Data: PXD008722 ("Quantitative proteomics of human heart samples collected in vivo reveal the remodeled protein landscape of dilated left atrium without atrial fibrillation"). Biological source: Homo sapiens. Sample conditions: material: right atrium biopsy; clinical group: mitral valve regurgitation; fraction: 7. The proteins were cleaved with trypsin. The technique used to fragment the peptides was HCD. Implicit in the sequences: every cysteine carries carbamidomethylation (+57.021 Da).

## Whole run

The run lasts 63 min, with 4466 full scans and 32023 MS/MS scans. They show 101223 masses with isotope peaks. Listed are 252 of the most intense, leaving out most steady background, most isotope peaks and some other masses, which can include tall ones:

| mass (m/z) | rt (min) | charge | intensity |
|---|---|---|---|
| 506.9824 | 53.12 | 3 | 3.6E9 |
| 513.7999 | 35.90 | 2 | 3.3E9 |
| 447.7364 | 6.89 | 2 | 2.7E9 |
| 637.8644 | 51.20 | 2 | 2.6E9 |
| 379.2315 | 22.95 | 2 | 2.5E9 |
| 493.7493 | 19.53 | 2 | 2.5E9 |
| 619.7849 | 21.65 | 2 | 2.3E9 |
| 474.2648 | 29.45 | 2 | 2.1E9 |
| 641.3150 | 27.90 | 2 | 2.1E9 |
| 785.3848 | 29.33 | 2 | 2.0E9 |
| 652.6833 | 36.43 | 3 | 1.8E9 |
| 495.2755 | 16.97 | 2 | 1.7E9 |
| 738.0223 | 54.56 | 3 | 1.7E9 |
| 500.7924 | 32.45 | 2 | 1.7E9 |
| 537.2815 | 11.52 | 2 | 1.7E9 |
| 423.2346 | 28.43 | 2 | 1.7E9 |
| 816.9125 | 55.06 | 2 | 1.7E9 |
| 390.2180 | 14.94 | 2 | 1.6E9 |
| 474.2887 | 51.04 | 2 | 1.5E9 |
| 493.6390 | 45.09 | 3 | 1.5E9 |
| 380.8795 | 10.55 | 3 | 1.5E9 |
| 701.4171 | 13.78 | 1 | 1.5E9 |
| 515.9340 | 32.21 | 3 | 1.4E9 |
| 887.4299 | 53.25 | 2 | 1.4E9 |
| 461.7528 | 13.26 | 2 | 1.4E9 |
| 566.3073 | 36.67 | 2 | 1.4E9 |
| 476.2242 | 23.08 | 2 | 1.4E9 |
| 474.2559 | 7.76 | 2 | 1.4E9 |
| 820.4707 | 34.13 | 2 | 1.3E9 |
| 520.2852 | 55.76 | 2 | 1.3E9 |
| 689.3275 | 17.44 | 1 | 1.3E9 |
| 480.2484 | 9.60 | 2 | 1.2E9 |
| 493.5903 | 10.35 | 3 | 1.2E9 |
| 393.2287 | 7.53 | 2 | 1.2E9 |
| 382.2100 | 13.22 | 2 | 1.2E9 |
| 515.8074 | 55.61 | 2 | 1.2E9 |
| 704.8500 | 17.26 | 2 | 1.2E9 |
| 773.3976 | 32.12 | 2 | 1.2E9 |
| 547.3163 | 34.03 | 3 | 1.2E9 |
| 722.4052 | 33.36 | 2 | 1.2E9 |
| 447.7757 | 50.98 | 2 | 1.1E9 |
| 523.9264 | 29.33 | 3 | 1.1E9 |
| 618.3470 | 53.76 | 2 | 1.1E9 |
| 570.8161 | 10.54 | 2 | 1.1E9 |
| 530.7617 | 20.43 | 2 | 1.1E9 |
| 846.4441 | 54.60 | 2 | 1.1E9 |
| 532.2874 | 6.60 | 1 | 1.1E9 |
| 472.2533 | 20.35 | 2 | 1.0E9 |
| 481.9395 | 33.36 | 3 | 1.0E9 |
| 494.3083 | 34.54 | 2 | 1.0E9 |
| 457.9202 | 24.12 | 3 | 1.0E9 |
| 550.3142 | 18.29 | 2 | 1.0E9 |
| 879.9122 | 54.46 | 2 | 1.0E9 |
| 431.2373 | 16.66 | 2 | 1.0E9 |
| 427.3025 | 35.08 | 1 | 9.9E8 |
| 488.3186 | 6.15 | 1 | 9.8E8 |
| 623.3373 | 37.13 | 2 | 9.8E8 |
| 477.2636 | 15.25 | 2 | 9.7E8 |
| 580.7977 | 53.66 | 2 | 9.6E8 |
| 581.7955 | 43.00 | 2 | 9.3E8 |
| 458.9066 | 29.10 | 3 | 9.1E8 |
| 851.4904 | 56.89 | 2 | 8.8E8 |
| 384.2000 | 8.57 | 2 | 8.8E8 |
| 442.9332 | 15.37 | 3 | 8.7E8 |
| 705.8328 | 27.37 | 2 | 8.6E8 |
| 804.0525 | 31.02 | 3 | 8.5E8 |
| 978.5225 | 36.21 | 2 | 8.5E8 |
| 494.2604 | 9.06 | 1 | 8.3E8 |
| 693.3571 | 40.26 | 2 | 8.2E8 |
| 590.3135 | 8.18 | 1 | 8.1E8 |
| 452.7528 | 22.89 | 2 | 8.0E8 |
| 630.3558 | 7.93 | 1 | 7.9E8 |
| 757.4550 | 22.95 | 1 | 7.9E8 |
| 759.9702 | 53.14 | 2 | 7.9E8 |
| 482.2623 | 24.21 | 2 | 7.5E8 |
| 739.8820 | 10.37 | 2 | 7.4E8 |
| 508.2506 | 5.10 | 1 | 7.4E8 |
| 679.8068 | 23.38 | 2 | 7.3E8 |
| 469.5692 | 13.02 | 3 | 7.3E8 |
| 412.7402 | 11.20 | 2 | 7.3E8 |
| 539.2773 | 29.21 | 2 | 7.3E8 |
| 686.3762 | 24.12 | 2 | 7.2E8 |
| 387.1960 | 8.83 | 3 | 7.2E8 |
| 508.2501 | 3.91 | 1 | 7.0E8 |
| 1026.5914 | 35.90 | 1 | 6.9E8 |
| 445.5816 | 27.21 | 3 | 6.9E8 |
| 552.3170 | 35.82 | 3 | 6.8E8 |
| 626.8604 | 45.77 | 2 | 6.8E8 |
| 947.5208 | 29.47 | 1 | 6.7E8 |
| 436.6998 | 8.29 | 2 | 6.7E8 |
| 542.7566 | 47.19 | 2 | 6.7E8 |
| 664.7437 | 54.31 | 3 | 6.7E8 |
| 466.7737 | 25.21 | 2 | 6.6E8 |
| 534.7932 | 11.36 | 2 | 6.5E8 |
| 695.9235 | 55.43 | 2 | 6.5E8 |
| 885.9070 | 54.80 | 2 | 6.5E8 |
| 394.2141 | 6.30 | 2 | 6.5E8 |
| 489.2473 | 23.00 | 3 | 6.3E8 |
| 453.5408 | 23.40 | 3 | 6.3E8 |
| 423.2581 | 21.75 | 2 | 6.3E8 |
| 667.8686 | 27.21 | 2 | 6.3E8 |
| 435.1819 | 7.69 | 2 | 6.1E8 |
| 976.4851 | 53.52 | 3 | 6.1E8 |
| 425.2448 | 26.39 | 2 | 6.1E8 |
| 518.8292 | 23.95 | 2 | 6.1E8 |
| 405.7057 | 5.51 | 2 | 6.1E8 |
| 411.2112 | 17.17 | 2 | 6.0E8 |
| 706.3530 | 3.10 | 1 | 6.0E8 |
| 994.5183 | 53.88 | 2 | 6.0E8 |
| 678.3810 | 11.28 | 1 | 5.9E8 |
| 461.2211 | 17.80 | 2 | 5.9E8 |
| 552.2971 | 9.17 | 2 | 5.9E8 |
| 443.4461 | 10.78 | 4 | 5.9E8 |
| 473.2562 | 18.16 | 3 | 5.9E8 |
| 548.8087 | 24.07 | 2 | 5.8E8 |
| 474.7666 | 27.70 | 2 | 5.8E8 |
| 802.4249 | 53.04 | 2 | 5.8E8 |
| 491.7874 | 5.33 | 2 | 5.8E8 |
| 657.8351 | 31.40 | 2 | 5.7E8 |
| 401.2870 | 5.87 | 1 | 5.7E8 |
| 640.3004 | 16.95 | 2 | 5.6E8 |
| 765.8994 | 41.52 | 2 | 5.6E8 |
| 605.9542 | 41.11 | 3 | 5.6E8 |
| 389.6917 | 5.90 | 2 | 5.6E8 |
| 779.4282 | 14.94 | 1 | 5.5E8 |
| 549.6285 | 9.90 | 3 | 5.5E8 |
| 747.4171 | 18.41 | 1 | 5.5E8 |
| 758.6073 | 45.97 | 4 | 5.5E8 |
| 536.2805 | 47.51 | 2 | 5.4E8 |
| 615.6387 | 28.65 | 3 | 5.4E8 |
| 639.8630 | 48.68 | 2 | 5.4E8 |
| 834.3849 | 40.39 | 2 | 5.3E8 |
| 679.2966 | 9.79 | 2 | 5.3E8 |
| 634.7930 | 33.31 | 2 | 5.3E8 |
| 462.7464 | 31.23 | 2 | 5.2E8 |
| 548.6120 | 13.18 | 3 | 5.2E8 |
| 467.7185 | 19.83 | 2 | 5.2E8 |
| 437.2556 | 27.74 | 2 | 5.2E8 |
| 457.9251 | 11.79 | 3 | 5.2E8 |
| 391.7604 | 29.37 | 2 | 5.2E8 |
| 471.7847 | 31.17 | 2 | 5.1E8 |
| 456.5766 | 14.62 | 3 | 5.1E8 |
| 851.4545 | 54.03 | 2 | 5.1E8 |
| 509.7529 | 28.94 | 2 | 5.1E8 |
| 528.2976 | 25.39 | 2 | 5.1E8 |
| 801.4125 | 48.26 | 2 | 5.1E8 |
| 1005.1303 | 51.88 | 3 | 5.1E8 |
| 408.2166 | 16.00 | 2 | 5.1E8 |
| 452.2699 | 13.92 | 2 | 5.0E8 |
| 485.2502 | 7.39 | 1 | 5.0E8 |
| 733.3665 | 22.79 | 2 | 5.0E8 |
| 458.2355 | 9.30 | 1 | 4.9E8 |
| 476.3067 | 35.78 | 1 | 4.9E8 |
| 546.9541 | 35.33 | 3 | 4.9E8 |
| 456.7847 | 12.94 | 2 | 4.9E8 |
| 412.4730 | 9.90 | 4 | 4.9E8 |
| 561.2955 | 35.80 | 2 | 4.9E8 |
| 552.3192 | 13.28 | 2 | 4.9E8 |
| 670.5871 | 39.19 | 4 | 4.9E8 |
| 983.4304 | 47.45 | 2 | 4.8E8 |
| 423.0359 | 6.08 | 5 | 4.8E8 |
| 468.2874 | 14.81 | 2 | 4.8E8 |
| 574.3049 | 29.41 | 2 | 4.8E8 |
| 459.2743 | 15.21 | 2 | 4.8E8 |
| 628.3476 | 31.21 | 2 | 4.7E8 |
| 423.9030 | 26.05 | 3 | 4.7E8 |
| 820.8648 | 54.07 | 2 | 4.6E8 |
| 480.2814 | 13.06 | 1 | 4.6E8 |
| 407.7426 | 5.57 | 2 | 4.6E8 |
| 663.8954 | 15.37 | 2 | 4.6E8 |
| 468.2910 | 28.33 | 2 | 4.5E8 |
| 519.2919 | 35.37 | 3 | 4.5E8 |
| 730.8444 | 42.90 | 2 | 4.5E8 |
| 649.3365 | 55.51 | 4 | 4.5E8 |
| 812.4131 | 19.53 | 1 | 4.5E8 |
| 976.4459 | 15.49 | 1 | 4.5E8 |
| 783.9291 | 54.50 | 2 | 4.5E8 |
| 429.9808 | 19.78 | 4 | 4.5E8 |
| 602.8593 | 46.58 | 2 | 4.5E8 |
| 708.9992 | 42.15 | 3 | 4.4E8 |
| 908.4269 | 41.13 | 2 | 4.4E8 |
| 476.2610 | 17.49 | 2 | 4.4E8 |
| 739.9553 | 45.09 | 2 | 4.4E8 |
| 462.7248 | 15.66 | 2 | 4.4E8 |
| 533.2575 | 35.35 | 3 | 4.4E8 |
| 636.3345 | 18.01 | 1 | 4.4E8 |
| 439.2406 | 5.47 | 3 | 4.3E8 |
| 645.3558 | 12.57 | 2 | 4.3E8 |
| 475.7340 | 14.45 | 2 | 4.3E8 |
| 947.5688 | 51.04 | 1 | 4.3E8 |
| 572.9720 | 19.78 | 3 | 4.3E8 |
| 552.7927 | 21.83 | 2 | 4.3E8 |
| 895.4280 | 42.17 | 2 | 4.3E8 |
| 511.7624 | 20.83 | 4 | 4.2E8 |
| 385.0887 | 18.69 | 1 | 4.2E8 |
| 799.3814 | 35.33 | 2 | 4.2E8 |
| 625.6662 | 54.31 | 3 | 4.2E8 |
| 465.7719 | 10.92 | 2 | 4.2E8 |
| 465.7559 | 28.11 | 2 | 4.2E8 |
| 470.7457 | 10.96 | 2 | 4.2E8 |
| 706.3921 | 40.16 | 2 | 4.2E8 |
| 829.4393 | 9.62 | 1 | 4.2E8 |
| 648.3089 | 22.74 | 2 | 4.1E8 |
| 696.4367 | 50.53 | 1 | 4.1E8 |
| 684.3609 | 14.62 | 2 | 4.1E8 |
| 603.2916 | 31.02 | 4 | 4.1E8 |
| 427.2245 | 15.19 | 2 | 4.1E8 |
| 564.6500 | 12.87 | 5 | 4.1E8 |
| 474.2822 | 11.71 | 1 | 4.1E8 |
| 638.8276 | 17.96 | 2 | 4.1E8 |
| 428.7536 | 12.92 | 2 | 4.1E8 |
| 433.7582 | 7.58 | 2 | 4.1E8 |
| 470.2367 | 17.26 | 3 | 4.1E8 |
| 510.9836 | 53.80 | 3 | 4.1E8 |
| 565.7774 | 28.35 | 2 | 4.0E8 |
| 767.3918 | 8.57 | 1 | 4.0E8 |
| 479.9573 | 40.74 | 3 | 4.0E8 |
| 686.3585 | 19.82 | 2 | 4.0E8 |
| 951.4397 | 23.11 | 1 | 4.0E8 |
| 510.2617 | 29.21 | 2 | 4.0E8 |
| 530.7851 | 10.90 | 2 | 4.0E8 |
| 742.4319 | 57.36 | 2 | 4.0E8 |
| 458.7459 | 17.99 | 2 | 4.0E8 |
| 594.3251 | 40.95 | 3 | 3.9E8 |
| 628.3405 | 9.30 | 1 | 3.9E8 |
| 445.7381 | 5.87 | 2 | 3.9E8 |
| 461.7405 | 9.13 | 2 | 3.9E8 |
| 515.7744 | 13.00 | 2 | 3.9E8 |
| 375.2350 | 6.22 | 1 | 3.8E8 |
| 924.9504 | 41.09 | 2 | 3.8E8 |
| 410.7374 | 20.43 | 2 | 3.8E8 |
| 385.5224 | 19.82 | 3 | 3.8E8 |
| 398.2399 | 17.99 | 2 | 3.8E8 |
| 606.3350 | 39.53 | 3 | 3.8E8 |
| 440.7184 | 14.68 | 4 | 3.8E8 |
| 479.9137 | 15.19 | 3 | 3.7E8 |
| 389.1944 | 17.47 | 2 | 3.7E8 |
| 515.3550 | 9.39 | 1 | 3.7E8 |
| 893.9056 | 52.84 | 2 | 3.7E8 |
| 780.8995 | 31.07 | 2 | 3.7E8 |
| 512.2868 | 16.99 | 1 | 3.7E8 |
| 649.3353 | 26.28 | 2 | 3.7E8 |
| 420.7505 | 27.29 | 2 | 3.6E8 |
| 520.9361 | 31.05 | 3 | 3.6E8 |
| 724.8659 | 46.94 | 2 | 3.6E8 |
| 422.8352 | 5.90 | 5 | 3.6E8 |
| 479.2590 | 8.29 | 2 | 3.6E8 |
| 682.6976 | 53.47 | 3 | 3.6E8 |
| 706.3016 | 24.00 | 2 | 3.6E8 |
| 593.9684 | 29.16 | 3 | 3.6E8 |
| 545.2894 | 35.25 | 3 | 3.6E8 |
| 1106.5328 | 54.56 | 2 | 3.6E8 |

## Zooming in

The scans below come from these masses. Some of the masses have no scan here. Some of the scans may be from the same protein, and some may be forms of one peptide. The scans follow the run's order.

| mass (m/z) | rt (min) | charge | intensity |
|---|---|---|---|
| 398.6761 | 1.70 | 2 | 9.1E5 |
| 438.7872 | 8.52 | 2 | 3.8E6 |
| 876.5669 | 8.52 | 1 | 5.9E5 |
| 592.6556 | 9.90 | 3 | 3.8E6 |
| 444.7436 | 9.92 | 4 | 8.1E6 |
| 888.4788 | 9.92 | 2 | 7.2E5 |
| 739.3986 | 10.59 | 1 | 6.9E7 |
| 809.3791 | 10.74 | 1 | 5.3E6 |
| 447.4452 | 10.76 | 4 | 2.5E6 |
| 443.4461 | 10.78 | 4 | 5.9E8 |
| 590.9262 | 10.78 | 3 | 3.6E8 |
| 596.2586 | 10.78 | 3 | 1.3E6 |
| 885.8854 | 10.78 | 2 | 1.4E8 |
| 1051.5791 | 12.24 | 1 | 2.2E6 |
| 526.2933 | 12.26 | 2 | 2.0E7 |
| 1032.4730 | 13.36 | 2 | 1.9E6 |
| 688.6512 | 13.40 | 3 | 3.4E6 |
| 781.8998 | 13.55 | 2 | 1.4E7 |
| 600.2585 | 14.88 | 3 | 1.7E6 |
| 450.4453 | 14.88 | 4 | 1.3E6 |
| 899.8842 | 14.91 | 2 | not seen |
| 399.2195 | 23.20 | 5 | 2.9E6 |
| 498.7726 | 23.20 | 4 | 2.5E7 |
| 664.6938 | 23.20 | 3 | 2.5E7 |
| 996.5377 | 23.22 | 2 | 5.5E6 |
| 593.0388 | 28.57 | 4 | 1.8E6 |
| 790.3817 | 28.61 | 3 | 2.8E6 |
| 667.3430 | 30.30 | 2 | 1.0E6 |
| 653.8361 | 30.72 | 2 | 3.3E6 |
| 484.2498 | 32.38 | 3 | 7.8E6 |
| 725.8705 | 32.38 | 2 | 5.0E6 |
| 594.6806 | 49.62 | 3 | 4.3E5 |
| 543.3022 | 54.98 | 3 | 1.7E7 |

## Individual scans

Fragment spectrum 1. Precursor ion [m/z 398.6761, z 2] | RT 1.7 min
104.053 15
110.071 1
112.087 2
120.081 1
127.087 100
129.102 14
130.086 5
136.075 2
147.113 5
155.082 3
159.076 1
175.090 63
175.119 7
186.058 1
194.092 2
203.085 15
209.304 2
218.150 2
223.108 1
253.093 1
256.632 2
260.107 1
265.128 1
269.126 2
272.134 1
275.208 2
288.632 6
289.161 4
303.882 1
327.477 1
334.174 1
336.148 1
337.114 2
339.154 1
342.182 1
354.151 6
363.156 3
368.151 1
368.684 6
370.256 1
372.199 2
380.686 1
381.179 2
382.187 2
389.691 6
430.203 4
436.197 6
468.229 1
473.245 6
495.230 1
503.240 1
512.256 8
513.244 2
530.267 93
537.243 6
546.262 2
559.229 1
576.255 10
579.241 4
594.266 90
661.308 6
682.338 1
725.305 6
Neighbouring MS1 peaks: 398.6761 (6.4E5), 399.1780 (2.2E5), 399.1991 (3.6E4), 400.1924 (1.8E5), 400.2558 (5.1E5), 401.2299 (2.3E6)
First choice: AMGTM[Oxidation]NR
Estimated confidence: 99%
Fragment assignments: imm. M (104.053) | imm. R-NH3 (112.087) | int(GT) (159.076) | a2 (175.090) | y1 (175.119) | b2 (203.085) | b3 (260.107) | y4++ (269.126) | y2-NH3 (272.134) | y5-H2O++ (288.632) | y2 (289.161) | y6-H2O++ (354.151) | y6++ (363.156) | y3-CH4SO (372.199) | y3 (436.197) | y4-CH4SO (473.245) | y5-CH4SO (530.267) | y4 (537.243) | y5-H2O (576.255) | y5 (594.266) | y6-CH4SO (661.308) | y6 (725.305)

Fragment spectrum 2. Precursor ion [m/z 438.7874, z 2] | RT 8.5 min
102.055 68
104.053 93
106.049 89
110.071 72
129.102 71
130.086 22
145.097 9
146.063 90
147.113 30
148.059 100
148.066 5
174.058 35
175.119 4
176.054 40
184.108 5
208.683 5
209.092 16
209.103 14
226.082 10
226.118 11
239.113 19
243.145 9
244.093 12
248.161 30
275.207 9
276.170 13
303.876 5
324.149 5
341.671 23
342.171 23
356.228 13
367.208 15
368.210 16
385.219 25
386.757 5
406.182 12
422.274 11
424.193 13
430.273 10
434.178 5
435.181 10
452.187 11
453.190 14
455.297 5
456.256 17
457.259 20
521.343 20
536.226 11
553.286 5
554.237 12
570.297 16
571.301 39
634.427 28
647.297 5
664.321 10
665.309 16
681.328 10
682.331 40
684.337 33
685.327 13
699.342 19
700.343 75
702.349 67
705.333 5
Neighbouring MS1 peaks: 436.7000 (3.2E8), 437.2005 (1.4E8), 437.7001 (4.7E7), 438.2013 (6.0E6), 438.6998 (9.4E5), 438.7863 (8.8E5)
First choice: NKLVFKK
Estimated confidence: 90%
Fragment assignments: y1-H2O (129.102) | y1-NH3 (130.086) | y1 (147.113) | b2-NH3 (226.118) | b2 (243.145) | y2 (275.207) | b3 (356.228) | y3 (422.274) | prec-NH3++ (430.273) | b4 (455.297) | y4 (521.343) | y5 (634.427)

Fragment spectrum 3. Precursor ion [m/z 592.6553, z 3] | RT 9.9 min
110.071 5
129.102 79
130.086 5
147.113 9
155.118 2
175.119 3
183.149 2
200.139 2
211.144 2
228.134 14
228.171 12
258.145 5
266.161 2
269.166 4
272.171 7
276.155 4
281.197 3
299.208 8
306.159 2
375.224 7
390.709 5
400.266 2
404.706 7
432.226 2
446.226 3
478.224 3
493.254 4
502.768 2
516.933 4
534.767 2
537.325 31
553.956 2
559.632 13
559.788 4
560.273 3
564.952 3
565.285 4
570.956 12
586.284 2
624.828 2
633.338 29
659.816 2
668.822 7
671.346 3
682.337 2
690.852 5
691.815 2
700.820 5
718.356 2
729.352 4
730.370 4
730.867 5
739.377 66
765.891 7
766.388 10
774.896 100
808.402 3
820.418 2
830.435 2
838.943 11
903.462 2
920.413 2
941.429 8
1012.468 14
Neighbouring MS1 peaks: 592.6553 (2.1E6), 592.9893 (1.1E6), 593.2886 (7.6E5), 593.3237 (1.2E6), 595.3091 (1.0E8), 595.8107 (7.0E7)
First choice: VKAPDNRETLDHKPR
Estimated confidence: 99%
Fragment assignments: imm. H (110.071) | y1 (175.119) | int(KA) (200.139) | b2-NH3 (211.144) | b2 (228.171) | int(HK) (266.161) | y4++ (269.166) | y2 (272.171) | b3-H2O (281.197) | b3 (299.208) | y3 (400.266) | y12+++ (493.254) | y13+++ (516.933) | y4 (537.325) | y14+++ (559.632) | y10-NH3++ (624.828) | y10++ (633.338) | y11-NH3++ (682.337) | y11++ (690.852) | y12-H2O++ (730.370) | y12-NH3++ (730.867) | y12++ (739.377) | y13-H2O++ (765.891) | y13-NH3++ (766.388) | y13++ (774.896) | y14-NH3++ (830.435) | y14++ (838.943)

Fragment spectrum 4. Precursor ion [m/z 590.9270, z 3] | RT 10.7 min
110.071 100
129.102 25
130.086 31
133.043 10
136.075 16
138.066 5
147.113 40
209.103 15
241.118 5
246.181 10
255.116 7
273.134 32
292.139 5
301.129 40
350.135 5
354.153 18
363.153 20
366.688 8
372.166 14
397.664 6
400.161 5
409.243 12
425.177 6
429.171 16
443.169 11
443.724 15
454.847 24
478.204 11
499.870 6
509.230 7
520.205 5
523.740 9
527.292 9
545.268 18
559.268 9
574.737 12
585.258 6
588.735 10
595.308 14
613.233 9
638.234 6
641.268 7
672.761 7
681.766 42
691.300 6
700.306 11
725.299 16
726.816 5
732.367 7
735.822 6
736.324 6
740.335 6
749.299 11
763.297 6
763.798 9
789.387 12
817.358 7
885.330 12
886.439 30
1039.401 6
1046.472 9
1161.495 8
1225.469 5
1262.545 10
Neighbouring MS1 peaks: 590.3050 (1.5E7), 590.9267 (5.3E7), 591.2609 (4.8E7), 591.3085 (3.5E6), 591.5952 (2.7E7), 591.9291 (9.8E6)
First choice: HYAHTDCPGHADYVK
Estimated confidence: 99%
Fragment assignments: imm. H (110.071) | y1-H2O (129.102) | y1-NH3 (130.086) | imm. C(cam) (133.043) | imm. Y (136.075) | y1 (147.113) | int(AH) (209.103) | y2 (246.181) | b4++ (255.116) | a2 (273.134) | int(PGH) (292.139) | b2 (301.129) | int(ADY) (350.135) | b3-H2O (354.153) | b6++ (363.153) | y6++ (366.688) | b3 (372.166) | y3 (409.243) | int(AHTD) (425.177) | b7++ (443.169) | y8++ (443.724) | int(PGHAD) (478.204) | b4 (509.230) | b9++ (520.205) | y9++ (523.740) | b10++ (588.735) | y5 (595.308) | int(PGHADY) (641.268) | b12-H2O++ (672.761) | b12++ (681.766) | y12-H2O++ (691.300) | y12++ (700.306) | b6 (725.299) | y13-H2O++ (726.816) | y6 (732.367) | y13++ (735.822) | y13++ M+1 (736.324) | b13++ (763.297) | b13++ M+1 (763.798) | y7 (789.387) | y14++ (817.358) | b7 (885.330) | y8 (886.439) | b9 (1039.401) | y9 (1046.472) | y10 (1161.495) | y11 (1262.545)

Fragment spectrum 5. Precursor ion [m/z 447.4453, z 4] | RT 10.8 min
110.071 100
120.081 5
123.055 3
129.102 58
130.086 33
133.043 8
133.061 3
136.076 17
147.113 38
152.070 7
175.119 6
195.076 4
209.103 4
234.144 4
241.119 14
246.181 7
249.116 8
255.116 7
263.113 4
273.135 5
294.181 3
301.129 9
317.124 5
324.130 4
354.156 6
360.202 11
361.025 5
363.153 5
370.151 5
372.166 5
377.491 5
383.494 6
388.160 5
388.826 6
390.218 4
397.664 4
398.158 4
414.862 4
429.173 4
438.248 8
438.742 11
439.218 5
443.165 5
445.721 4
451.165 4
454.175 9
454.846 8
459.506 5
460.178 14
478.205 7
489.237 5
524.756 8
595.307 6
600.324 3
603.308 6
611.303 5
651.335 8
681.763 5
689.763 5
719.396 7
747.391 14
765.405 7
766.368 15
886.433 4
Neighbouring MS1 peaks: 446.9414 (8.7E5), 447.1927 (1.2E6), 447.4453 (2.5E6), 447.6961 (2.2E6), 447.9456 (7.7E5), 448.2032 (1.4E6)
Relative to scan 4, the neutral mass is about 15.99 Da heavier. The peaks in common include scan 4's b2, b3, b4++, b6++, b7++, y1, y2 and y5. Moved by the same mass, divided by the ion's charge: scan 4's b12++ to 689.763.
First choice: HYAHTDCP[Oxidation]GHADYVK
Estimated confidence: 55%
Competing matches: anything else (prob. 45%)
Fragment assignments: imm. H (110.071) | y1-H2O (129.102) | y1-NH3 (130.086) | imm. C(cam) (133.043) | imm. Y (136.076) | y1 (147.113) | int(AH) (209.103) | y2 (246.181) | b4++ (255.116) | a2 (273.135) | b2 (301.129) | int(HAD) (324.130) | b3-H2O (354.156) | b6++ (363.153) | b3 (372.166) | b10+++ (398.158) | b7++ (443.165) | b12+++ (460.178) | y5 (595.307) | b12++ (689.763)

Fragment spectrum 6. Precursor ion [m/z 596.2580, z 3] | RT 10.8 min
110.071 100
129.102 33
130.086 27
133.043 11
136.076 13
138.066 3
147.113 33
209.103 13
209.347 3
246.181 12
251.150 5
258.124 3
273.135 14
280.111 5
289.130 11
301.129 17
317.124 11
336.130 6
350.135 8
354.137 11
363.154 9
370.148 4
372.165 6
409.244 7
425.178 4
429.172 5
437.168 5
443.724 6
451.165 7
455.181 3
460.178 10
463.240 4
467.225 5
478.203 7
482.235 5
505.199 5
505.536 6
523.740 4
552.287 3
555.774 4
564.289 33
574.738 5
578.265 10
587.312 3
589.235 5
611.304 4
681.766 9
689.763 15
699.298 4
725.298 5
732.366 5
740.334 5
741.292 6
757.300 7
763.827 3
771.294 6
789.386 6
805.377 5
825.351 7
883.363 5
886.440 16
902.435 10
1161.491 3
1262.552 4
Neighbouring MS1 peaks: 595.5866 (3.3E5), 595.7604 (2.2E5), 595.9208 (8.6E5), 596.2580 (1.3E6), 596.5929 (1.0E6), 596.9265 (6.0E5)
Relative to scan 4, this peptide measures about 15.99 Da heavier. Shared peaks include scan 4's y3, y6, y7, y8, y8++, y9++, y10 and y11. Shifted by that mass, divided by the ion's charge: that scan's b6 to 741.292, b7++ to 451.165, b12++ to 689.763, b13++ to 771.294, y14++ to 825.351.
First choice: HYAH[Oxidation]TDCPGHADYVK
Estimated confidence: 85%
Competing matches: anything else (prob. 15%)
Fragment assignments: imm. H (110.071) | y1-H2O (129.102) | y1-NH3 (130.086) | imm. C(cam) (133.043) | imm. Y (136.076) | y1 (147.113) | int(HA) (209.103) | y2 (246.181) | a2 (273.135) | b2 (301.129) | int(ADY) (350.135) | b3 (372.165) | y3 (409.244) | y8++ (443.724) | b7++ (451.165) | int(PGHAD) (478.203) | y9++ (523.740) | b12++ (689.763) | y12-H2O++ (699.298) | y6 (732.366) | b6 (741.292) | b13++ (771.294) | y7 (789.386) | y14++ (825.351) | y8 (886.440) | y10 (1161.491) | y11 (1262.552)

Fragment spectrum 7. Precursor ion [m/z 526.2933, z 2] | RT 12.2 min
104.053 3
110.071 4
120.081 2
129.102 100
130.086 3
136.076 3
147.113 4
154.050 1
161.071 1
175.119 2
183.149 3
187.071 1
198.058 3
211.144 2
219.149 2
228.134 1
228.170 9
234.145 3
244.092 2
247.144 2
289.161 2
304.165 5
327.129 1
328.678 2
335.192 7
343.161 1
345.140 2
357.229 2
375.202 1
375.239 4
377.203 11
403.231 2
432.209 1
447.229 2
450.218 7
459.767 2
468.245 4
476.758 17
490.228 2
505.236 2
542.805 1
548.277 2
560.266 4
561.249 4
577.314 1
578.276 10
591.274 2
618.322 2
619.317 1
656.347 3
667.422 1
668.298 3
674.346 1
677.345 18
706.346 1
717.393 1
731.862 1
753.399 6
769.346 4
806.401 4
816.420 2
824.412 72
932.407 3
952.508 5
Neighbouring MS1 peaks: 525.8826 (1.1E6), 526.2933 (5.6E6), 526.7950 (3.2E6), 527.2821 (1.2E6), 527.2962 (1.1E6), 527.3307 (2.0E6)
First choice: VKFVQDTSK
Estimated confidence: 99%
Fragment assignments: imm. F (120.081) | y1-H2O (129.102) | y1-NH3 (130.086) | y1 (147.113) | b2-NH3 (211.144) | int(FV-CO) (219.149) | int(VQ) (228.134) | b2 (228.170) | y2 (234.145) | int(QD) (244.092) | int(FV) (247.144) | int(QDT-H2O) (327.129) | y3 (335.192) | int(VQD) (343.161) | int(QDT) (345.140) | b3-H2O (357.229) | int(FVQ) (375.202) | b3 (375.239) | y4-H2O (432.209) | y4 (450.218) | y8-NH3++ (468.245) | y8++ (476.758) | int(FVQD) (490.228) | y5-H2O (560.266) | y5-NH3 (561.249) | y5 (578.276) | y6 (677.345) | b6 (717.393) | y7-H2O (806.401) | y7 (824.412) | y8 (952.508)
Looks chimeric with: MM[Oxidation]NGGHYTYSENR (3+, m/z 525.88): y1 (175.119) | y2 (289.161) | y4 (505.236) | y5 (668.298) | y6 (769.346) | y7 (932.407)

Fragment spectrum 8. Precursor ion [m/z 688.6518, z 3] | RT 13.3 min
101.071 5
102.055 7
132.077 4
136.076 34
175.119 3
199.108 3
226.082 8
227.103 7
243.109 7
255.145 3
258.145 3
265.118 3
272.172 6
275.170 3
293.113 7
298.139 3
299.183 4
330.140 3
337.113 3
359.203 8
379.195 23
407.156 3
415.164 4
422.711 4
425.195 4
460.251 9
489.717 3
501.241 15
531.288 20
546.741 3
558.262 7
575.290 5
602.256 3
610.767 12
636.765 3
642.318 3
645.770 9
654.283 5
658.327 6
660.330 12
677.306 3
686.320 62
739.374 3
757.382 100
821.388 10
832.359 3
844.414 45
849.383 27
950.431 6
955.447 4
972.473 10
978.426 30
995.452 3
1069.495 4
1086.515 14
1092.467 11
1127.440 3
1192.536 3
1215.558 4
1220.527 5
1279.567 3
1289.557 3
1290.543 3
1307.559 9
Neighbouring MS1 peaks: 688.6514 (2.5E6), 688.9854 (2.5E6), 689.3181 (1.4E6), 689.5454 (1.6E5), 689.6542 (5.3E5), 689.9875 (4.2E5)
First choice: RAASDGQYENQSPEATSPR
Estimated confidence: 99%
Fragment assignments: imm. Q (101.071) | imm. E (102.055) | imm. Y (136.076) | y1 (175.119) | int(PE-CO) (199.108) | int(PE) (227.103) | int(NQ) (243.109) | y2-NH3 (255.145) | int(YE-CO) (265.118) | y2 (272.172) | int(YE) (293.113) | int(PEA) (298.139) | b3 (299.183) | int(NQS) (330.140) | y3 (359.203) | y7++ (379.195) | int(YEN) (407.156) | y8++ (422.711) | b8++ (425.195) | y4 (460.251) | b9++ (489.717) | b5 (501.241) | y5 (531.288) | b10++ (546.741) | b6 (558.262) | b11-NH3++ (602.256) | b11++ (610.767) | y6-H2O (642.318) | b12-NH3++ (645.770) | b12++ (654.283) | a7 (658.327) | y6 (660.330) | b7 (686.320) | y7-H2O (739.374) | y7 (757.382) | a8 (821.388) | b8-NH3 (832.359) | y8 (844.414) | b8 (849.383) | a9 (950.431) | y9-NH3 (955.447) | y9 (972.473) | b9 (978.426) | y10-NH3 (1069.495) | y10 (1086.515) | b10 (1092.467) | a11 (1192.536) | y11 (1215.558) | b11 (1220.527) | a12 (1279.567) | b12-H2O (1289.557) | b12-NH3 (1290.543) | b12 (1307.559)

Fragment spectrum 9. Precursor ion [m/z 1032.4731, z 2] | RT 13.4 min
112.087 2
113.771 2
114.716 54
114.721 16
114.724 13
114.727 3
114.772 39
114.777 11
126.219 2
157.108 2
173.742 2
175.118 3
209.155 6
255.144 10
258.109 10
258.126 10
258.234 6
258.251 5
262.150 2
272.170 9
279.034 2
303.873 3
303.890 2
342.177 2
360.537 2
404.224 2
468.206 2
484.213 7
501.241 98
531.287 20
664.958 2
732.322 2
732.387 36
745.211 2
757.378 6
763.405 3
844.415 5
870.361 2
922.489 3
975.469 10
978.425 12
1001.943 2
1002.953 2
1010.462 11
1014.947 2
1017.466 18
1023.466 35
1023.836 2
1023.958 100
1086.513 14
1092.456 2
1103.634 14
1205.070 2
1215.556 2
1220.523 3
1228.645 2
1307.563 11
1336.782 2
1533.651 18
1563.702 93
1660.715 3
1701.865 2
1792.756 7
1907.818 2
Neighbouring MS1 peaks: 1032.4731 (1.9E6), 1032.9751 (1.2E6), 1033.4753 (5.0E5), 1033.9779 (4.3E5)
The same neutral mass as scan 8, at another charge and at about the same time. Shared peaks include that scan's b12, y1, y2, y5, y7, y8, y10 and y11.
First choice: RAASDGQYENQSPEATSPR
Estimated confidence: 99%
Fragment assignments: imm. R-NH3 (112.087) | y1-H2O (157.108) | y1 (175.118) | y2-NH3 (255.144) | y2 (272.170) | y3-NH3 (342.177) | b5-NH3 (484.213) | b5 (501.241) | y5 (531.287) | y7 (757.378) | y8 (844.415) | b9 (978.425) | prec-H2O++ (1023.466) | prec-NH3++ (1023.958) | y10 (1086.513) | b10 (1092.456) | y11 (1215.556) | b11 (1220.523) | b12 (1307.563) | b14 (1533.651) | y14 (1563.702) | y15-H2O (1660.715) | b17 (1792.756) | y18 (1907.818)

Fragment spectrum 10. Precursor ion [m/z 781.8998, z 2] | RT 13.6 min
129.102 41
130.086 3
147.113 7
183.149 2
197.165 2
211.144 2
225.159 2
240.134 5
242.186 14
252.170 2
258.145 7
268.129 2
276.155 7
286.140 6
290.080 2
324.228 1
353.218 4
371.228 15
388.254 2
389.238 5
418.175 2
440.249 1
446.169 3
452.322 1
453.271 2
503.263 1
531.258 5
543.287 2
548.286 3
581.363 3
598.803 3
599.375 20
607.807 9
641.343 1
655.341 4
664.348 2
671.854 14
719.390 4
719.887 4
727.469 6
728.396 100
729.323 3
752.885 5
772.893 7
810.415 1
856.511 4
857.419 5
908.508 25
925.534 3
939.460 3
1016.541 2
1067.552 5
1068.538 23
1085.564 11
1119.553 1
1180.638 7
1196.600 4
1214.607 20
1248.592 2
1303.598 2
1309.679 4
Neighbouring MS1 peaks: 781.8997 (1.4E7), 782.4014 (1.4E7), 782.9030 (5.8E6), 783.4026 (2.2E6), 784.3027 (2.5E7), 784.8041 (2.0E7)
First choice: unassigned

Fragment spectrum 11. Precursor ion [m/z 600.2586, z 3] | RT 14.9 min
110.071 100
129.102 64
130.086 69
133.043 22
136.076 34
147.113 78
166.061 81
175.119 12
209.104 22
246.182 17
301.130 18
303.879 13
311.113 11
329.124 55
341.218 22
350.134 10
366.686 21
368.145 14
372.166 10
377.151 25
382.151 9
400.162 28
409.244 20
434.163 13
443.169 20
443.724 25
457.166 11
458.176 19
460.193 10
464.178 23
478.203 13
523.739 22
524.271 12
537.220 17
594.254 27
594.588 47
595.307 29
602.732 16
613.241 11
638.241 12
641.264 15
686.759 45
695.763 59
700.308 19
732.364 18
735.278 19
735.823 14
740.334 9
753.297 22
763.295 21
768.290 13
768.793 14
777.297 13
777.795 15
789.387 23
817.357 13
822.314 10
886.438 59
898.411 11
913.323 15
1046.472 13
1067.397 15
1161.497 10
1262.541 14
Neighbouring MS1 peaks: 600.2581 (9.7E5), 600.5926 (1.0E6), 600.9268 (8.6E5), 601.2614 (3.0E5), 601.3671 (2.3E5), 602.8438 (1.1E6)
Against scan 4, this peptide measures about 27.99 Da heavier. Recurring here: that scan's y8++, y9, y9++, y10, y11, y12++, y13++ and y14++. Moved by the same mass, divided by the ion's charge: scan 4's b2 to 329.124, b3 to 400.162, b4 to 537.220, b6 to 753.297, b6++ to 377.151.
First choice: [Formyl]-HYAHTDCPGHADYVK
Estimated confidence: 90%
Fragment assignments: imm. H (110.071) | y1-H2O (129.102) | y1-NH3 (130.086) | imm. C(cam) (133.043) | imm. Y (136.076) | y1 (147.113) | b1 (166.061) | int(AH) (209.104) | y2 (246.182) | a2 (301.130) | b2-H2O (311.113) | b2 (329.124) | int(ADY) (350.134) | y6++ (366.686) | b6-H2O++ (368.145) | a3 (372.166) | b6++ (377.151) | b3-H2O (382.151) | b3 (400.162) | y3 (409.244) | y8++ (443.724) | b7++ (457.166) | int(PGHAD) (478.203) | y9++ (523.739) | y4 (524.271) | b4 (537.220) | prec-H2O+++ (594.254) | prec-NH3+++ (594.588) | y5 (595.307) | b10++ (602.732) | int(PGHADY) (641.264) | b12-H2O++ (686.759) | b12++ (695.763) | y12++ (700.308) | y6 (732.364) | b6-H2O (735.278) | y13++ (735.823) | b6 (753.297) | b13-H2O++ (768.290) | b13-H2O++ M+1 (768.793) | b13++ (777.297) | b13++ M+1 (777.795) | y7 (789.387) | y14++ (817.357) | y8 (886.438) | b7 (913.323) | y9 (1046.472) | b9 (1067.397) | y10 (1161.497) | y11 (1262.541)

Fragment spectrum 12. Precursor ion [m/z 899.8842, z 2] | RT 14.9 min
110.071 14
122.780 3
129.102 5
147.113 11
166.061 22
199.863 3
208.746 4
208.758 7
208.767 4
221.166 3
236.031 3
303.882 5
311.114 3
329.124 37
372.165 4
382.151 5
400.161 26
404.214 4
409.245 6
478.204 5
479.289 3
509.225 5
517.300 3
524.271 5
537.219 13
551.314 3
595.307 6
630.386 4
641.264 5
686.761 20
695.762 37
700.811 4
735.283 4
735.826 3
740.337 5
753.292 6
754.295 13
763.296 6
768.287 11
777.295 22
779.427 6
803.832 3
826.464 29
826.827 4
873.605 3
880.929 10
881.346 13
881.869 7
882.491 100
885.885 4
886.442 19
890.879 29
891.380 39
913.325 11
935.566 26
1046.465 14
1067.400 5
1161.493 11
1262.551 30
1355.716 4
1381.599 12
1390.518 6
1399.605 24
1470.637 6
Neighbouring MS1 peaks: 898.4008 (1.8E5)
Same neutral mass as scan 11, at another charge and at about the same time. Recurring here: scan 11's y3, y4, y5, y8, y9, y10, y11 and y13++.
First choice: [Formyl]-HYAHTDCPGHADYVK
Estimated confidence: 80%
Competing matches: anything else (prob. 20%)
Fragment assignments: imm. H (110.071) | y1-H2O (129.102) | y1 (147.113) | b1 (166.061) | b2-H2O (311.114) | b2 (329.124) | a3 (372.165) | b3-H2O (382.151) | b3 (400.161) | y3 (409.245) | int(PGHAD) (478.204) | a4 (509.225) | y4 (524.271) | b4 (537.219) | y5 (595.307) | int(PGHADY) (641.264) | b12-H2O++ (686.761) | b12++ (695.762) | b6-H2O (735.283) | y13++ (735.826) | b6 (753.292) | b13-H2O++ (768.287) | b13++ (777.295) | b14++ (826.827) | y8 (886.442) | prec-H2O++ (890.879) | prec-H2O++ M+1 (891.380) | b7 (913.325) | y9 (1046.465) | b9 (1067.400) | y10 (1161.493) | y11 (1262.551) | y12-H2O (1381.599) | b12 (1390.518) | y12 (1399.605) | y13 (1470.637)

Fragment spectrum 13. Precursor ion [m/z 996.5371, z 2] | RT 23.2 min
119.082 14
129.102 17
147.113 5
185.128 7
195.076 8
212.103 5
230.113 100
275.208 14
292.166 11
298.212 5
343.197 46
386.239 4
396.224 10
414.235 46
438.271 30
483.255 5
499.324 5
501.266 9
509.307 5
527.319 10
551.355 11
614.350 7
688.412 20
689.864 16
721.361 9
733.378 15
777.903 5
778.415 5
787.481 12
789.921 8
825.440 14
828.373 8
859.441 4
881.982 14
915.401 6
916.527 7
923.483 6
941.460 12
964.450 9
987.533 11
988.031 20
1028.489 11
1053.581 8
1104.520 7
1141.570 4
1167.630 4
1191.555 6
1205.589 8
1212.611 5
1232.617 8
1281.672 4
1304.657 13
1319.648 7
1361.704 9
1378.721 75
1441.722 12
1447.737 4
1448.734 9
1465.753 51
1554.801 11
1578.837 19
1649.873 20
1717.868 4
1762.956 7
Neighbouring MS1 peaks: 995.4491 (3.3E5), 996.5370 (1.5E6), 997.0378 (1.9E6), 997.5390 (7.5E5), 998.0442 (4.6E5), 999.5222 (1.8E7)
First choice: TQIALSPNNHEVHIYKK
Estimated confidence: 99%
Fragment assignments: y1-H2O (129.102) | y1 (147.113) | int(IA) (185.128) | b2-H2O (212.103) | b2 (230.113) | y2 (275.208) | int(YK) (292.166) | int(IAL) (298.212) | b3 (343.197) | a4 (386.239) | b4-H2O (396.224) | b4 (414.235) | y3 (438.271) | a5 (499.324) | b5-H2O (509.307) | b5 (527.319) | y4 (551.355) | b6 (614.350) | y5 (688.412) | y11++ (689.864) | b13++ (721.361) | y12++ (733.378) | b14++ (777.903) | y6 (787.481) | y13++ (789.921) | b8 (825.440) | b15++ (859.441) | y15++ (881.982) | y7 (916.527) | b16++ (923.483) | prec-H2O++ (987.533) | prec-NH3++ (988.031) | y8 (1053.581) | y9 (1167.630) | b11 (1205.589) | y10 (1281.672) | b12 (1304.657) | y11-NH3 (1361.704) | y11 (1378.721) | b13 (1441.722) | y12-H2O (1447.737) | y12-NH3 (1448.734) | y12 (1465.753) | b14 (1554.801) | y13 (1578.837) | y14 (1649.873) | b15 (1717.868) | y15 (1762.956)

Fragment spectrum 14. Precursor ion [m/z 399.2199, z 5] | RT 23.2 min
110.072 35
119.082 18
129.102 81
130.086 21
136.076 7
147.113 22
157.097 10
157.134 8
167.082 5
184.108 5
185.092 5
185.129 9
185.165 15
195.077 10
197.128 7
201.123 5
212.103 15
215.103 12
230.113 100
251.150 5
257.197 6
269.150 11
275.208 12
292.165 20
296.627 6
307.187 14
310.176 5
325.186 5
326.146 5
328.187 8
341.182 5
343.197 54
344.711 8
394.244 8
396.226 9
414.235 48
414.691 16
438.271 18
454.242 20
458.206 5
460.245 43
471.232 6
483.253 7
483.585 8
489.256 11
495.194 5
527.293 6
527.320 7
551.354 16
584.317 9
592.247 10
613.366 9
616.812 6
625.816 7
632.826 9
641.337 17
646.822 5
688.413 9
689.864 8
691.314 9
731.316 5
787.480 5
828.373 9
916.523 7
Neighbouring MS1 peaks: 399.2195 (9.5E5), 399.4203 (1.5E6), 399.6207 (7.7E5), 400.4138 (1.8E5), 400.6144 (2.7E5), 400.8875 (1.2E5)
Same neutral mass as scan 13, at another charge and at about the same time. Shared peaks include scan 13's y1, y2, y3, y4, y5, y6, y7 and y11++.
First choice: TQIALSPNNHEVHIYKK
Estimated confidence: 99%
Fragment assignments: imm. H (110.072) | y1-H2O (129.102) | y1-NH3 (130.086) | imm. Y (136.076) | y1 (147.113) | int(SP-CO) (157.097) | int(IA-CO) (157.134) | int(SP-H2O) (167.082) | int(SP) (185.092) | int(IA) (185.129) | int(LS) (201.123) | b2-H2O (212.103) | b2 (230.113) | int(HI) (251.150) | y2-H2O (257.197) | y2 (275.208) | int(YK) (292.165) | b3-H2O (325.186) | int(PNN) (326.146) | b3 (343.197) | y5++ (344.711) | y6++ (394.244) | b4-H2O (396.226) | b4 (414.235) | y3 (438.271) | y11+++ (460.245) | y12+++ (489.256) | int(NNHE) (495.194) | y8++ (527.293) | b5 (527.320) | y4 (551.354) | y9++ (584.317) | int(PNNHE) (592.247) | y10-NH3++ (632.826) | y10++ (641.337) | y5 (688.413) | y11++ (689.864) | int(PNNHEV) (691.314) | y6 (787.480) | y7 (916.523)

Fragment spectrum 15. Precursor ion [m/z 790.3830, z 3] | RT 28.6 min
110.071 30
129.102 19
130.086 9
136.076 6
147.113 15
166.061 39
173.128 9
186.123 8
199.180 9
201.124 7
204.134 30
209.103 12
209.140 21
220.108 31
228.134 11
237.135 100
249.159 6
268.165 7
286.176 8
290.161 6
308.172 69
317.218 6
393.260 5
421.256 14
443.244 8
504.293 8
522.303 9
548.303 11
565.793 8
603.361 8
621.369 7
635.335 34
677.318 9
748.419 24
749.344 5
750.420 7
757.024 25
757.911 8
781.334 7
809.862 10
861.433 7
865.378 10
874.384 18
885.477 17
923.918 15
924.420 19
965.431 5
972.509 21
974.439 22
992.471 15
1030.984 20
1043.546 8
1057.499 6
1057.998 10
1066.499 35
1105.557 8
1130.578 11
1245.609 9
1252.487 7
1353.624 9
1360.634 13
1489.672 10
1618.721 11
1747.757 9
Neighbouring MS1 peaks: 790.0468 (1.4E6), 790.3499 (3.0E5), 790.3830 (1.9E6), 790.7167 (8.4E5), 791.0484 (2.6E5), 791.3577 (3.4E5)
First choice: VHALTVEEEDDSASHLSGSSLGK with an M+1 precursor
Estimated confidence: 99%
Fragment assignments: imm. H (110.071) | y1-H2O (129.102) | y1-NH3 (130.086) | y1 (147.113) | int(TV-CO) (173.128) | y2-H2O (186.123) | int(TV) (201.124) | y2 (204.134) | int(HA) (209.103) | a2 (209.140) | b2 (237.135) | int(ALT-H2O) (268.165) | int(ALT) (286.176) | b3-H2O (290.161) | b3 (308.172) | y3 (317.218) | a4 (393.260) | b4 (421.256) | y9++ (443.244) | b5-H2O (504.293) | b5 (522.303) | y6 (548.303) | y12++ (565.793) | b6-H2O (603.361) | b6 (621.369) | y7 (635.335) | y8 (748.419) | b7 (750.420) | y22+++ (757.024) | y16++ (809.862) | y17-H2O++ (865.378) | y17++ (874.384) | y9 (885.477) | y18++ (923.918) | y18++ M+1 (924.420) | y19-H2O++ (965.431) | y10 (972.509) | y19++ (974.439) | y20++ (1030.984) | y11 (1043.546) | y21-H2O++ (1057.499) | y21-NH3++ (1057.998) | y21++ (1066.499) | y12 (1130.578) | y13 (1245.609) | y14 (1360.634) | y15 (1489.672) | y16 (1618.721) | y17 (1747.757)

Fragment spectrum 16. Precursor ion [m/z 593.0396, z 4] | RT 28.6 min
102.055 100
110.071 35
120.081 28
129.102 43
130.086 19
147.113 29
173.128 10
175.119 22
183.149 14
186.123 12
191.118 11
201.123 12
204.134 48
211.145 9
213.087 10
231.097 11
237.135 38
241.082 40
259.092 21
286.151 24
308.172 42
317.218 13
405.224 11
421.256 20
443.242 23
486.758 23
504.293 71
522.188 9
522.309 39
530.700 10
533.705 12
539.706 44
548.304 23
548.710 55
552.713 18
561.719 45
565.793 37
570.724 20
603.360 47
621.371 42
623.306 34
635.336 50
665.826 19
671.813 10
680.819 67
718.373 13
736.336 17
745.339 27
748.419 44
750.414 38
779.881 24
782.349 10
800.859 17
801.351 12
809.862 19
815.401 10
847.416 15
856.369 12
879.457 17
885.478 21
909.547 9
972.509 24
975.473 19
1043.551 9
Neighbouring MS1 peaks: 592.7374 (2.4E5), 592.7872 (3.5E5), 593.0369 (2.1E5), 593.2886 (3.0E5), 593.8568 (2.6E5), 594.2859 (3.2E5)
First choice: VHALTVEEEDDSASHLSGSSLGK with an M+1 precursor
Estimated confidence: 99%
Fragment assignments: imm. E (102.055) | imm. H (110.071) | y1-H2O (129.102) | y1-NH3 (130.086) | y1 (147.113) | int(TV-CO) (173.128) | y2-H2O (186.123) | int(TV) (201.123) | y2 (204.134) | int(EE-CO) (231.097) | b2 (237.135) | int(EE-H2O) (241.082) | int(EE) (259.092) | b3 (308.172) | y3 (317.218) | b4 (421.256) | y9++ (443.242) | y10++ (486.758) | b5-H2O (504.293) | y6 (548.304) | y12++ (565.793) | b6-H2O (603.360) | b6 (621.371) | y13++ (623.306) | y7 (635.336) | y14-H2O++ (671.813) | y14++ (680.819) | y15-H2O++ (736.336) | y15++ (745.339) | y8 (748.419) | b7 (750.414) | y16-H2O++ (800.859) | y16-NH3++ (801.351) | y16++ (809.862) | b8 (879.457) | y9 (885.478) | y10 (972.509) | y11 (1043.551)

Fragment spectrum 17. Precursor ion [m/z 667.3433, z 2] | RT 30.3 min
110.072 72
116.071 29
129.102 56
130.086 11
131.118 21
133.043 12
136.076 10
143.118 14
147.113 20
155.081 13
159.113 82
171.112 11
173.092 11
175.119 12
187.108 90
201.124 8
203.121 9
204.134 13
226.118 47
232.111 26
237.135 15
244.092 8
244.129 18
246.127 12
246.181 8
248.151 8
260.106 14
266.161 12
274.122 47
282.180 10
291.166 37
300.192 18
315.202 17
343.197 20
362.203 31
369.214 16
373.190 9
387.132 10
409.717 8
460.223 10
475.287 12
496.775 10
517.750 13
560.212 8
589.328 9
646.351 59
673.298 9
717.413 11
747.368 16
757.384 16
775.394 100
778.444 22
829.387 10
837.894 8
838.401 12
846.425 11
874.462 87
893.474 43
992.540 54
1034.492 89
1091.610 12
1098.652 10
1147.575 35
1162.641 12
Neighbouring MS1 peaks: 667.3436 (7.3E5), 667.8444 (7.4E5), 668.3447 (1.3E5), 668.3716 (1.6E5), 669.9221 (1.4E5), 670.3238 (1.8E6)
First choice: SVICVEGNIASGK
Estimated confidence: 99%
Fragment assignments: y1-H2O (129.102) | y1-NH3 (130.086) | imm. C(cam) (133.043) | y1 (147.113) | a2 (159.113) | b2 (187.108) | y2 (204.134) | int(CV-CO) (232.111) | int(IC-CO) (246.127) | int(CV) (260.106) | int(IC) (274.122) | b3-H2O (282.180) | y3 (291.166) | b3 (300.192) | y4 (362.203) | int(VIC) (373.190) | b4 (460.223) | y5 (475.287) | y10++ (517.750) | y6 (589.328) | y7 (646.351) | y8-H2O (757.384) | y8 (775.394) | y9 (874.462) | y10 (1034.492) | y11 (1147.575)

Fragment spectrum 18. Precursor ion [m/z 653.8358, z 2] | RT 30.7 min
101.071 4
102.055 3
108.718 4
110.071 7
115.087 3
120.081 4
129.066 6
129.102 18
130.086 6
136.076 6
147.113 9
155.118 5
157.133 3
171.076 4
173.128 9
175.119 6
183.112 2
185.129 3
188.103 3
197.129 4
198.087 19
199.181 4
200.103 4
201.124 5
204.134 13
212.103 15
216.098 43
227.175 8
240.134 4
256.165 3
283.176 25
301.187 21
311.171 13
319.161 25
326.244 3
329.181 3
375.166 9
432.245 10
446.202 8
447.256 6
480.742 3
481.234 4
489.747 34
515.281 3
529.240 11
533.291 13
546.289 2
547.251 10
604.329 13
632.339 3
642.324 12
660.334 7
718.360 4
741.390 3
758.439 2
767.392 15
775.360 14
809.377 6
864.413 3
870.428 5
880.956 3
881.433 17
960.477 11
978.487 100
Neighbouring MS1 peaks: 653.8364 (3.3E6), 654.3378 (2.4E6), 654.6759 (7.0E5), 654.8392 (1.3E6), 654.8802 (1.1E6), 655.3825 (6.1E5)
First choice: AGSLPNYATIN[Deamidated]GK
Estimated confidence: 99%
Fragment assignments: a2 (101.071) | b2 (129.066) | y1-H2O (129.102) | y1-NH3 (130.086) | imm. Y (136.076) | y1 (147.113) | int(SL-CO) (173.128) | int(SL-H2O) (183.112) | a3 (188.103) | b3-H2O (198.087) | int(SL) (201.124) | y2 (204.134) | int(PN) (212.103) | b3 (216.098) | a4 (301.187) | b4-H2O (311.171) | y3 (319.161) | b4 (329.181) | int(PNY) (375.166) | y4 (432.245) | int(PNYA) (446.202) | y9-H2O++ (480.742) | y9-NH3++ (481.234) | y9++ (489.747) | y5-H2O (515.281) | y5 (533.291) | y10++ (546.289) | int(PNYAT) (547.251) | y6 (604.329) | int(PNYATI) (660.334) | y7 (767.392) | y8-NH3 (864.413) | y8 (881.433) | y9-H2O (960.477) | y9 (978.487)

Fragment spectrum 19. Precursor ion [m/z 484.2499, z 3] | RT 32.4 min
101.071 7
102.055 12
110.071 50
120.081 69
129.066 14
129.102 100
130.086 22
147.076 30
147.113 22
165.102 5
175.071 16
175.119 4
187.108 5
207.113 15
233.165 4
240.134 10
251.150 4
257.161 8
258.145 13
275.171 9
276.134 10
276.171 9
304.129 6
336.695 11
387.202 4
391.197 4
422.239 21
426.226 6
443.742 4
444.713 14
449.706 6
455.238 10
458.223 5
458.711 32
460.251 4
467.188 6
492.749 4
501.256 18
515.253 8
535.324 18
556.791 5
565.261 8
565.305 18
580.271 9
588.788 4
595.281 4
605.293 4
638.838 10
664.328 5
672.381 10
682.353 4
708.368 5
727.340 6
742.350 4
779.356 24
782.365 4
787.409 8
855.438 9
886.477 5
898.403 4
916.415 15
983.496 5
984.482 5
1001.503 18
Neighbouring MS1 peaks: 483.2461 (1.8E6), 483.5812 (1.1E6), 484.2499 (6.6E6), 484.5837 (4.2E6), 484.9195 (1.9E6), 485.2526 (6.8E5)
First choice: SSFKDVDHLFQK
Estimated confidence: 99%
Fragment assignments: imm. Q (101.071) | imm. H (110.071) | imm. F (120.081) | y1-H2O (129.102) | y1-NH3 (130.086) | a2 (147.076) | y1 (147.113) | b2 (175.071) | int(HL) (251.150) | y2-H2O (257.161) | y2-NH3 (258.145) | y2 (275.171) | int(FQ) (276.134) | int(FK) (276.171) | b3-H2O (304.129) | y5++ (336.695) | int(FKD) (391.197) | y3 (422.239) | y10+++ (426.226) | y7++ (443.742) | b8-H2O++ (449.706) | y11+++ (455.238) | int(KDVD) (458.223) | b8++ (458.711) | int(DVDH) (467.188) | y8++ (501.256) | b9++ (515.253) | y4 (535.324) | y9-NH3++ (556.791) | b5 (565.261) | y9++ (565.305) | b10-NH3++ (580.271) | b10++ (588.788) | y10++ (638.838) | b6 (664.328) | y5 (672.381) | y11++ (682.353) | b7 (779.356) | y6 (787.409) | y7 (886.477) | b8-H2O (898.403) | b8 (916.415) | y8-H2O (983.496) | y8-NH3 (984.482) | y8 (1001.503)

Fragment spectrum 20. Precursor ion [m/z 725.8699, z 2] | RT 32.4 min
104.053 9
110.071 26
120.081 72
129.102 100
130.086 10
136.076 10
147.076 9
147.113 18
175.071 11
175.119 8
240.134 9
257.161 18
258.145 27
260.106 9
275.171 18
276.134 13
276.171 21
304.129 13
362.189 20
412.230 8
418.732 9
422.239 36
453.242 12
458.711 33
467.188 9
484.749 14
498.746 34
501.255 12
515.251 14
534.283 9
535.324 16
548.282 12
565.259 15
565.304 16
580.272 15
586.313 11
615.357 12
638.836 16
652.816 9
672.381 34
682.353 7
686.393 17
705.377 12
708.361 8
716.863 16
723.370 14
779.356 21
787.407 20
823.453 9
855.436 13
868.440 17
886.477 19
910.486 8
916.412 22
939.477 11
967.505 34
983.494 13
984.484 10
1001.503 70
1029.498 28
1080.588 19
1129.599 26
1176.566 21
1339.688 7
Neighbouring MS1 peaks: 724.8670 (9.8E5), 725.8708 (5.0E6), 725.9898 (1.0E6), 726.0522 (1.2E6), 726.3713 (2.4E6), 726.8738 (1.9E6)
Same neutral mass as scan 19, at another charge and at about the same time. Recurring here: scan 19's y5, y6, y7, y8, y8++, y9++, y10++ and y11++.
First choice: SSFKDVDHLFQK
Estimated confidence: 99%
Fragment assignments: imm. H (110.071) | imm. F (120.081) | y1-H2O (129.102) | y1-NH3 (130.086) | a2 (147.076) | y1 (147.113) | b2 (175.071) | y2-H2O (257.161) | y2-NH3 (258.145) | y2 (275.171) | int(FQ) (276.134) | int(FK) (276.171) | b3-H2O (304.129) | y3 (422.239) | b8++ (458.711) | int(DVDH) (467.188) | y8++ (501.255) | b9++ (515.251) | y4 (535.324) | b5 (565.259) | y9++ (565.304) | b10-NH3++ (580.272) | y10++ (638.836) | b11++ (652.816) | y5 (672.381) | y11++ (682.353) | prec-H2O++ (716.863) | b7 (779.356) | y6 (787.407) | y7 (886.477) | b8 (916.412) | y8-H2O (983.494) | y8-NH3 (984.484) | y8 (1001.503) | b9 (1029.498) | y9 (1129.599) | b10 (1176.566)

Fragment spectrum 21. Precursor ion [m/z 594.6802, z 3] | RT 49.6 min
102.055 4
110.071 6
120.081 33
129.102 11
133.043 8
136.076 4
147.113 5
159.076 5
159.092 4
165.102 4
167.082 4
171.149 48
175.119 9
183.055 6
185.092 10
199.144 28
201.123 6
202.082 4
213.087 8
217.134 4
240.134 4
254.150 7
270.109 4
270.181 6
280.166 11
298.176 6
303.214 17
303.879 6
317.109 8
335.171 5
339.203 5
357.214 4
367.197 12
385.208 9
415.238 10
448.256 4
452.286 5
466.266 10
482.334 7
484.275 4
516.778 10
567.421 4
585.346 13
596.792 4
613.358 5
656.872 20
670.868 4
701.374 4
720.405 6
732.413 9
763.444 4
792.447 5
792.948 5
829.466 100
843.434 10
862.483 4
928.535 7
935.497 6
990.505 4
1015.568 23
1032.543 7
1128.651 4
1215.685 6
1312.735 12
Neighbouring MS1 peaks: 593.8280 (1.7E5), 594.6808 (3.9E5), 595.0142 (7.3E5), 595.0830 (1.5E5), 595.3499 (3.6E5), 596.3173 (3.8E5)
First choice: VVASLPSISVPFGGARPK
Estimated confidence: 99%
Fragment assignments: imm. F (120.081) | y1-H2O (129.102) | y1 (147.113) | int(AS) (159.076) | int(PS-H2O) (167.082) | a2 (171.149) | int(PS) (185.092) | b2 (199.144) | int(SL) (201.123) | b3 (270.181) | int(SLP-H2O) (280.166) | int(SLP) (298.176) | b4-H2O (339.203) | b4 (357.214) | int(SLPS) (385.208) | y8++ (415.238) | b5-H2O (452.286) | int(PSISV) (484.275) | y6 (585.346) | y13++ (656.872) | y7 (732.413) | y16++ (792.447) | y16++ M+1 (792.948) | y8 (829.466) | y9 (928.535) | y10 (1015.568) | y11 (1128.651) | y12 (1215.685) | y13 (1312.735)

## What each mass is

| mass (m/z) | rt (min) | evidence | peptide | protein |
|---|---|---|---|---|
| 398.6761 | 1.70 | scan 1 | AMGTM[Oxidation]NR | CHMP2A |
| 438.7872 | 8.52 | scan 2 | NKLVFKK | STT3B |
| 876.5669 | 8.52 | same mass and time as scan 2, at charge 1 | NKLVFKK | STT3B |
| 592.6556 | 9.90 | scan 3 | VKAPDNRETLDHKPR | STT3B |
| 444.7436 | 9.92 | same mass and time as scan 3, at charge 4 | VKAPDNRETLDHKPR | STT3B |
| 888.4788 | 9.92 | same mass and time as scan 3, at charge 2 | VKAPDNRETLDHKPR | STT3B |
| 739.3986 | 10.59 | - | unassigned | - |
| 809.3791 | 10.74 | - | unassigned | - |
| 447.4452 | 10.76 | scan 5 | HYAHTDCP[Oxidation]GHADYVK (uncertain) | TUFM, if the peptide is right |
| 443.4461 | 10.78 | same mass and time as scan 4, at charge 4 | HYAHTDCPGHADYVK | TUFM |
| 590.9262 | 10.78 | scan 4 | HYAHTDCPGHADYVK | TUFM |
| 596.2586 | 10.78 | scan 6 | HYAH[Oxidation]TDCPGHADYVK | TUFM |
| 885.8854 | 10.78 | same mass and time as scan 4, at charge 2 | HYAHTDCPGHADYVK | TUFM |
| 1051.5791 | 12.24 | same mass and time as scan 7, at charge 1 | VKFVQDTSK | TNS1 (or a close relative) |
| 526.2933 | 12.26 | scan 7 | VKFVQDTSK | TNS1 (or a close relative) |
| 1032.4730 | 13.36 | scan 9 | RAASDGQYENQSPEATSPR | TNS1 |
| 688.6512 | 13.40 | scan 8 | RAASDGQYENQSPEATSPR | TNS1 |
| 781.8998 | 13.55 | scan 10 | unassigned | - |
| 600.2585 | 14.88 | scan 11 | [Formyl]-HYAHTDCPGHADYVK | TUFM |
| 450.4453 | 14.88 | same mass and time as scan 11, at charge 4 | [Formyl]-HYAHTDCPGHADYVK | TUFM |
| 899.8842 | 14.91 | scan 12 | [Formyl]-HYAHTDCPGHADYVK (uncertain) | TUFM, if the peptide is right |
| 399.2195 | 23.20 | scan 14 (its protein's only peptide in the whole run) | TQIALSPNNHEVHIYKK | ARPC1A (rests on one peptide) |
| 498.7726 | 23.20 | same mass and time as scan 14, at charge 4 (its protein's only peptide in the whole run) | TQIALSPNNHEVHIYKK | ARPC1A (rests on one peptide) |
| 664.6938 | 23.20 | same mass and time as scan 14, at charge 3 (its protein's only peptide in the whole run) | TQIALSPNNHEVHIYKK | ARPC1A (rests on one peptide) |
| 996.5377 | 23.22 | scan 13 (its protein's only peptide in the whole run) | TQIALSPNNHEVHIYKK | ARPC1A (rests on one peptide) |
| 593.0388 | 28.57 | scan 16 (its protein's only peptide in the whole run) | VHALTVEEEDDSASHLSGSSLGK with an M+1 precursor | STYXL2 (rests on one peptide) |
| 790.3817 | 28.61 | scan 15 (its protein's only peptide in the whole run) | VHALTVEEEDDSASHLSGSSLGK with an M+1 precursor | STYXL2 (rests on one peptide) |
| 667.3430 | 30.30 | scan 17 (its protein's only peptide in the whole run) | SVICVEGNIASGK | TK2 (rests on one peptide) |
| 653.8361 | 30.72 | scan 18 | AGSLPNYATIN[Deamidated]GK | TNS1 |
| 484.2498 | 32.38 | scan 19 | SSFKDVDHLFQK | GBP1 |
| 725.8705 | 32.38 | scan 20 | SSFKDVDHLFQK | GBP1 |
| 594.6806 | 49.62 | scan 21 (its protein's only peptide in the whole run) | VVASLPSISVPFGGARPK | ZFYVE9 (rests on one peptide) |
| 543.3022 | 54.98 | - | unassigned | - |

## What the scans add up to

- Scans 2 and 3: 2 peptides of Dolichyl-diphosphooligosaccharide--protein glycosyltransferase subunit STT3B (STT3B, Q8TCJ2). These scans cover residues 772-786 and 811-817 of its 826 residues.
- Scans 7, 8, 9 and 18: 3 peptides of Tensin-1 (TNS1, Q9HBL0). These scans cover residues 1021-1039, 1502-1514 and 1557-1565 of its 1839 residues. 1 of the peptides could also come from a close relative.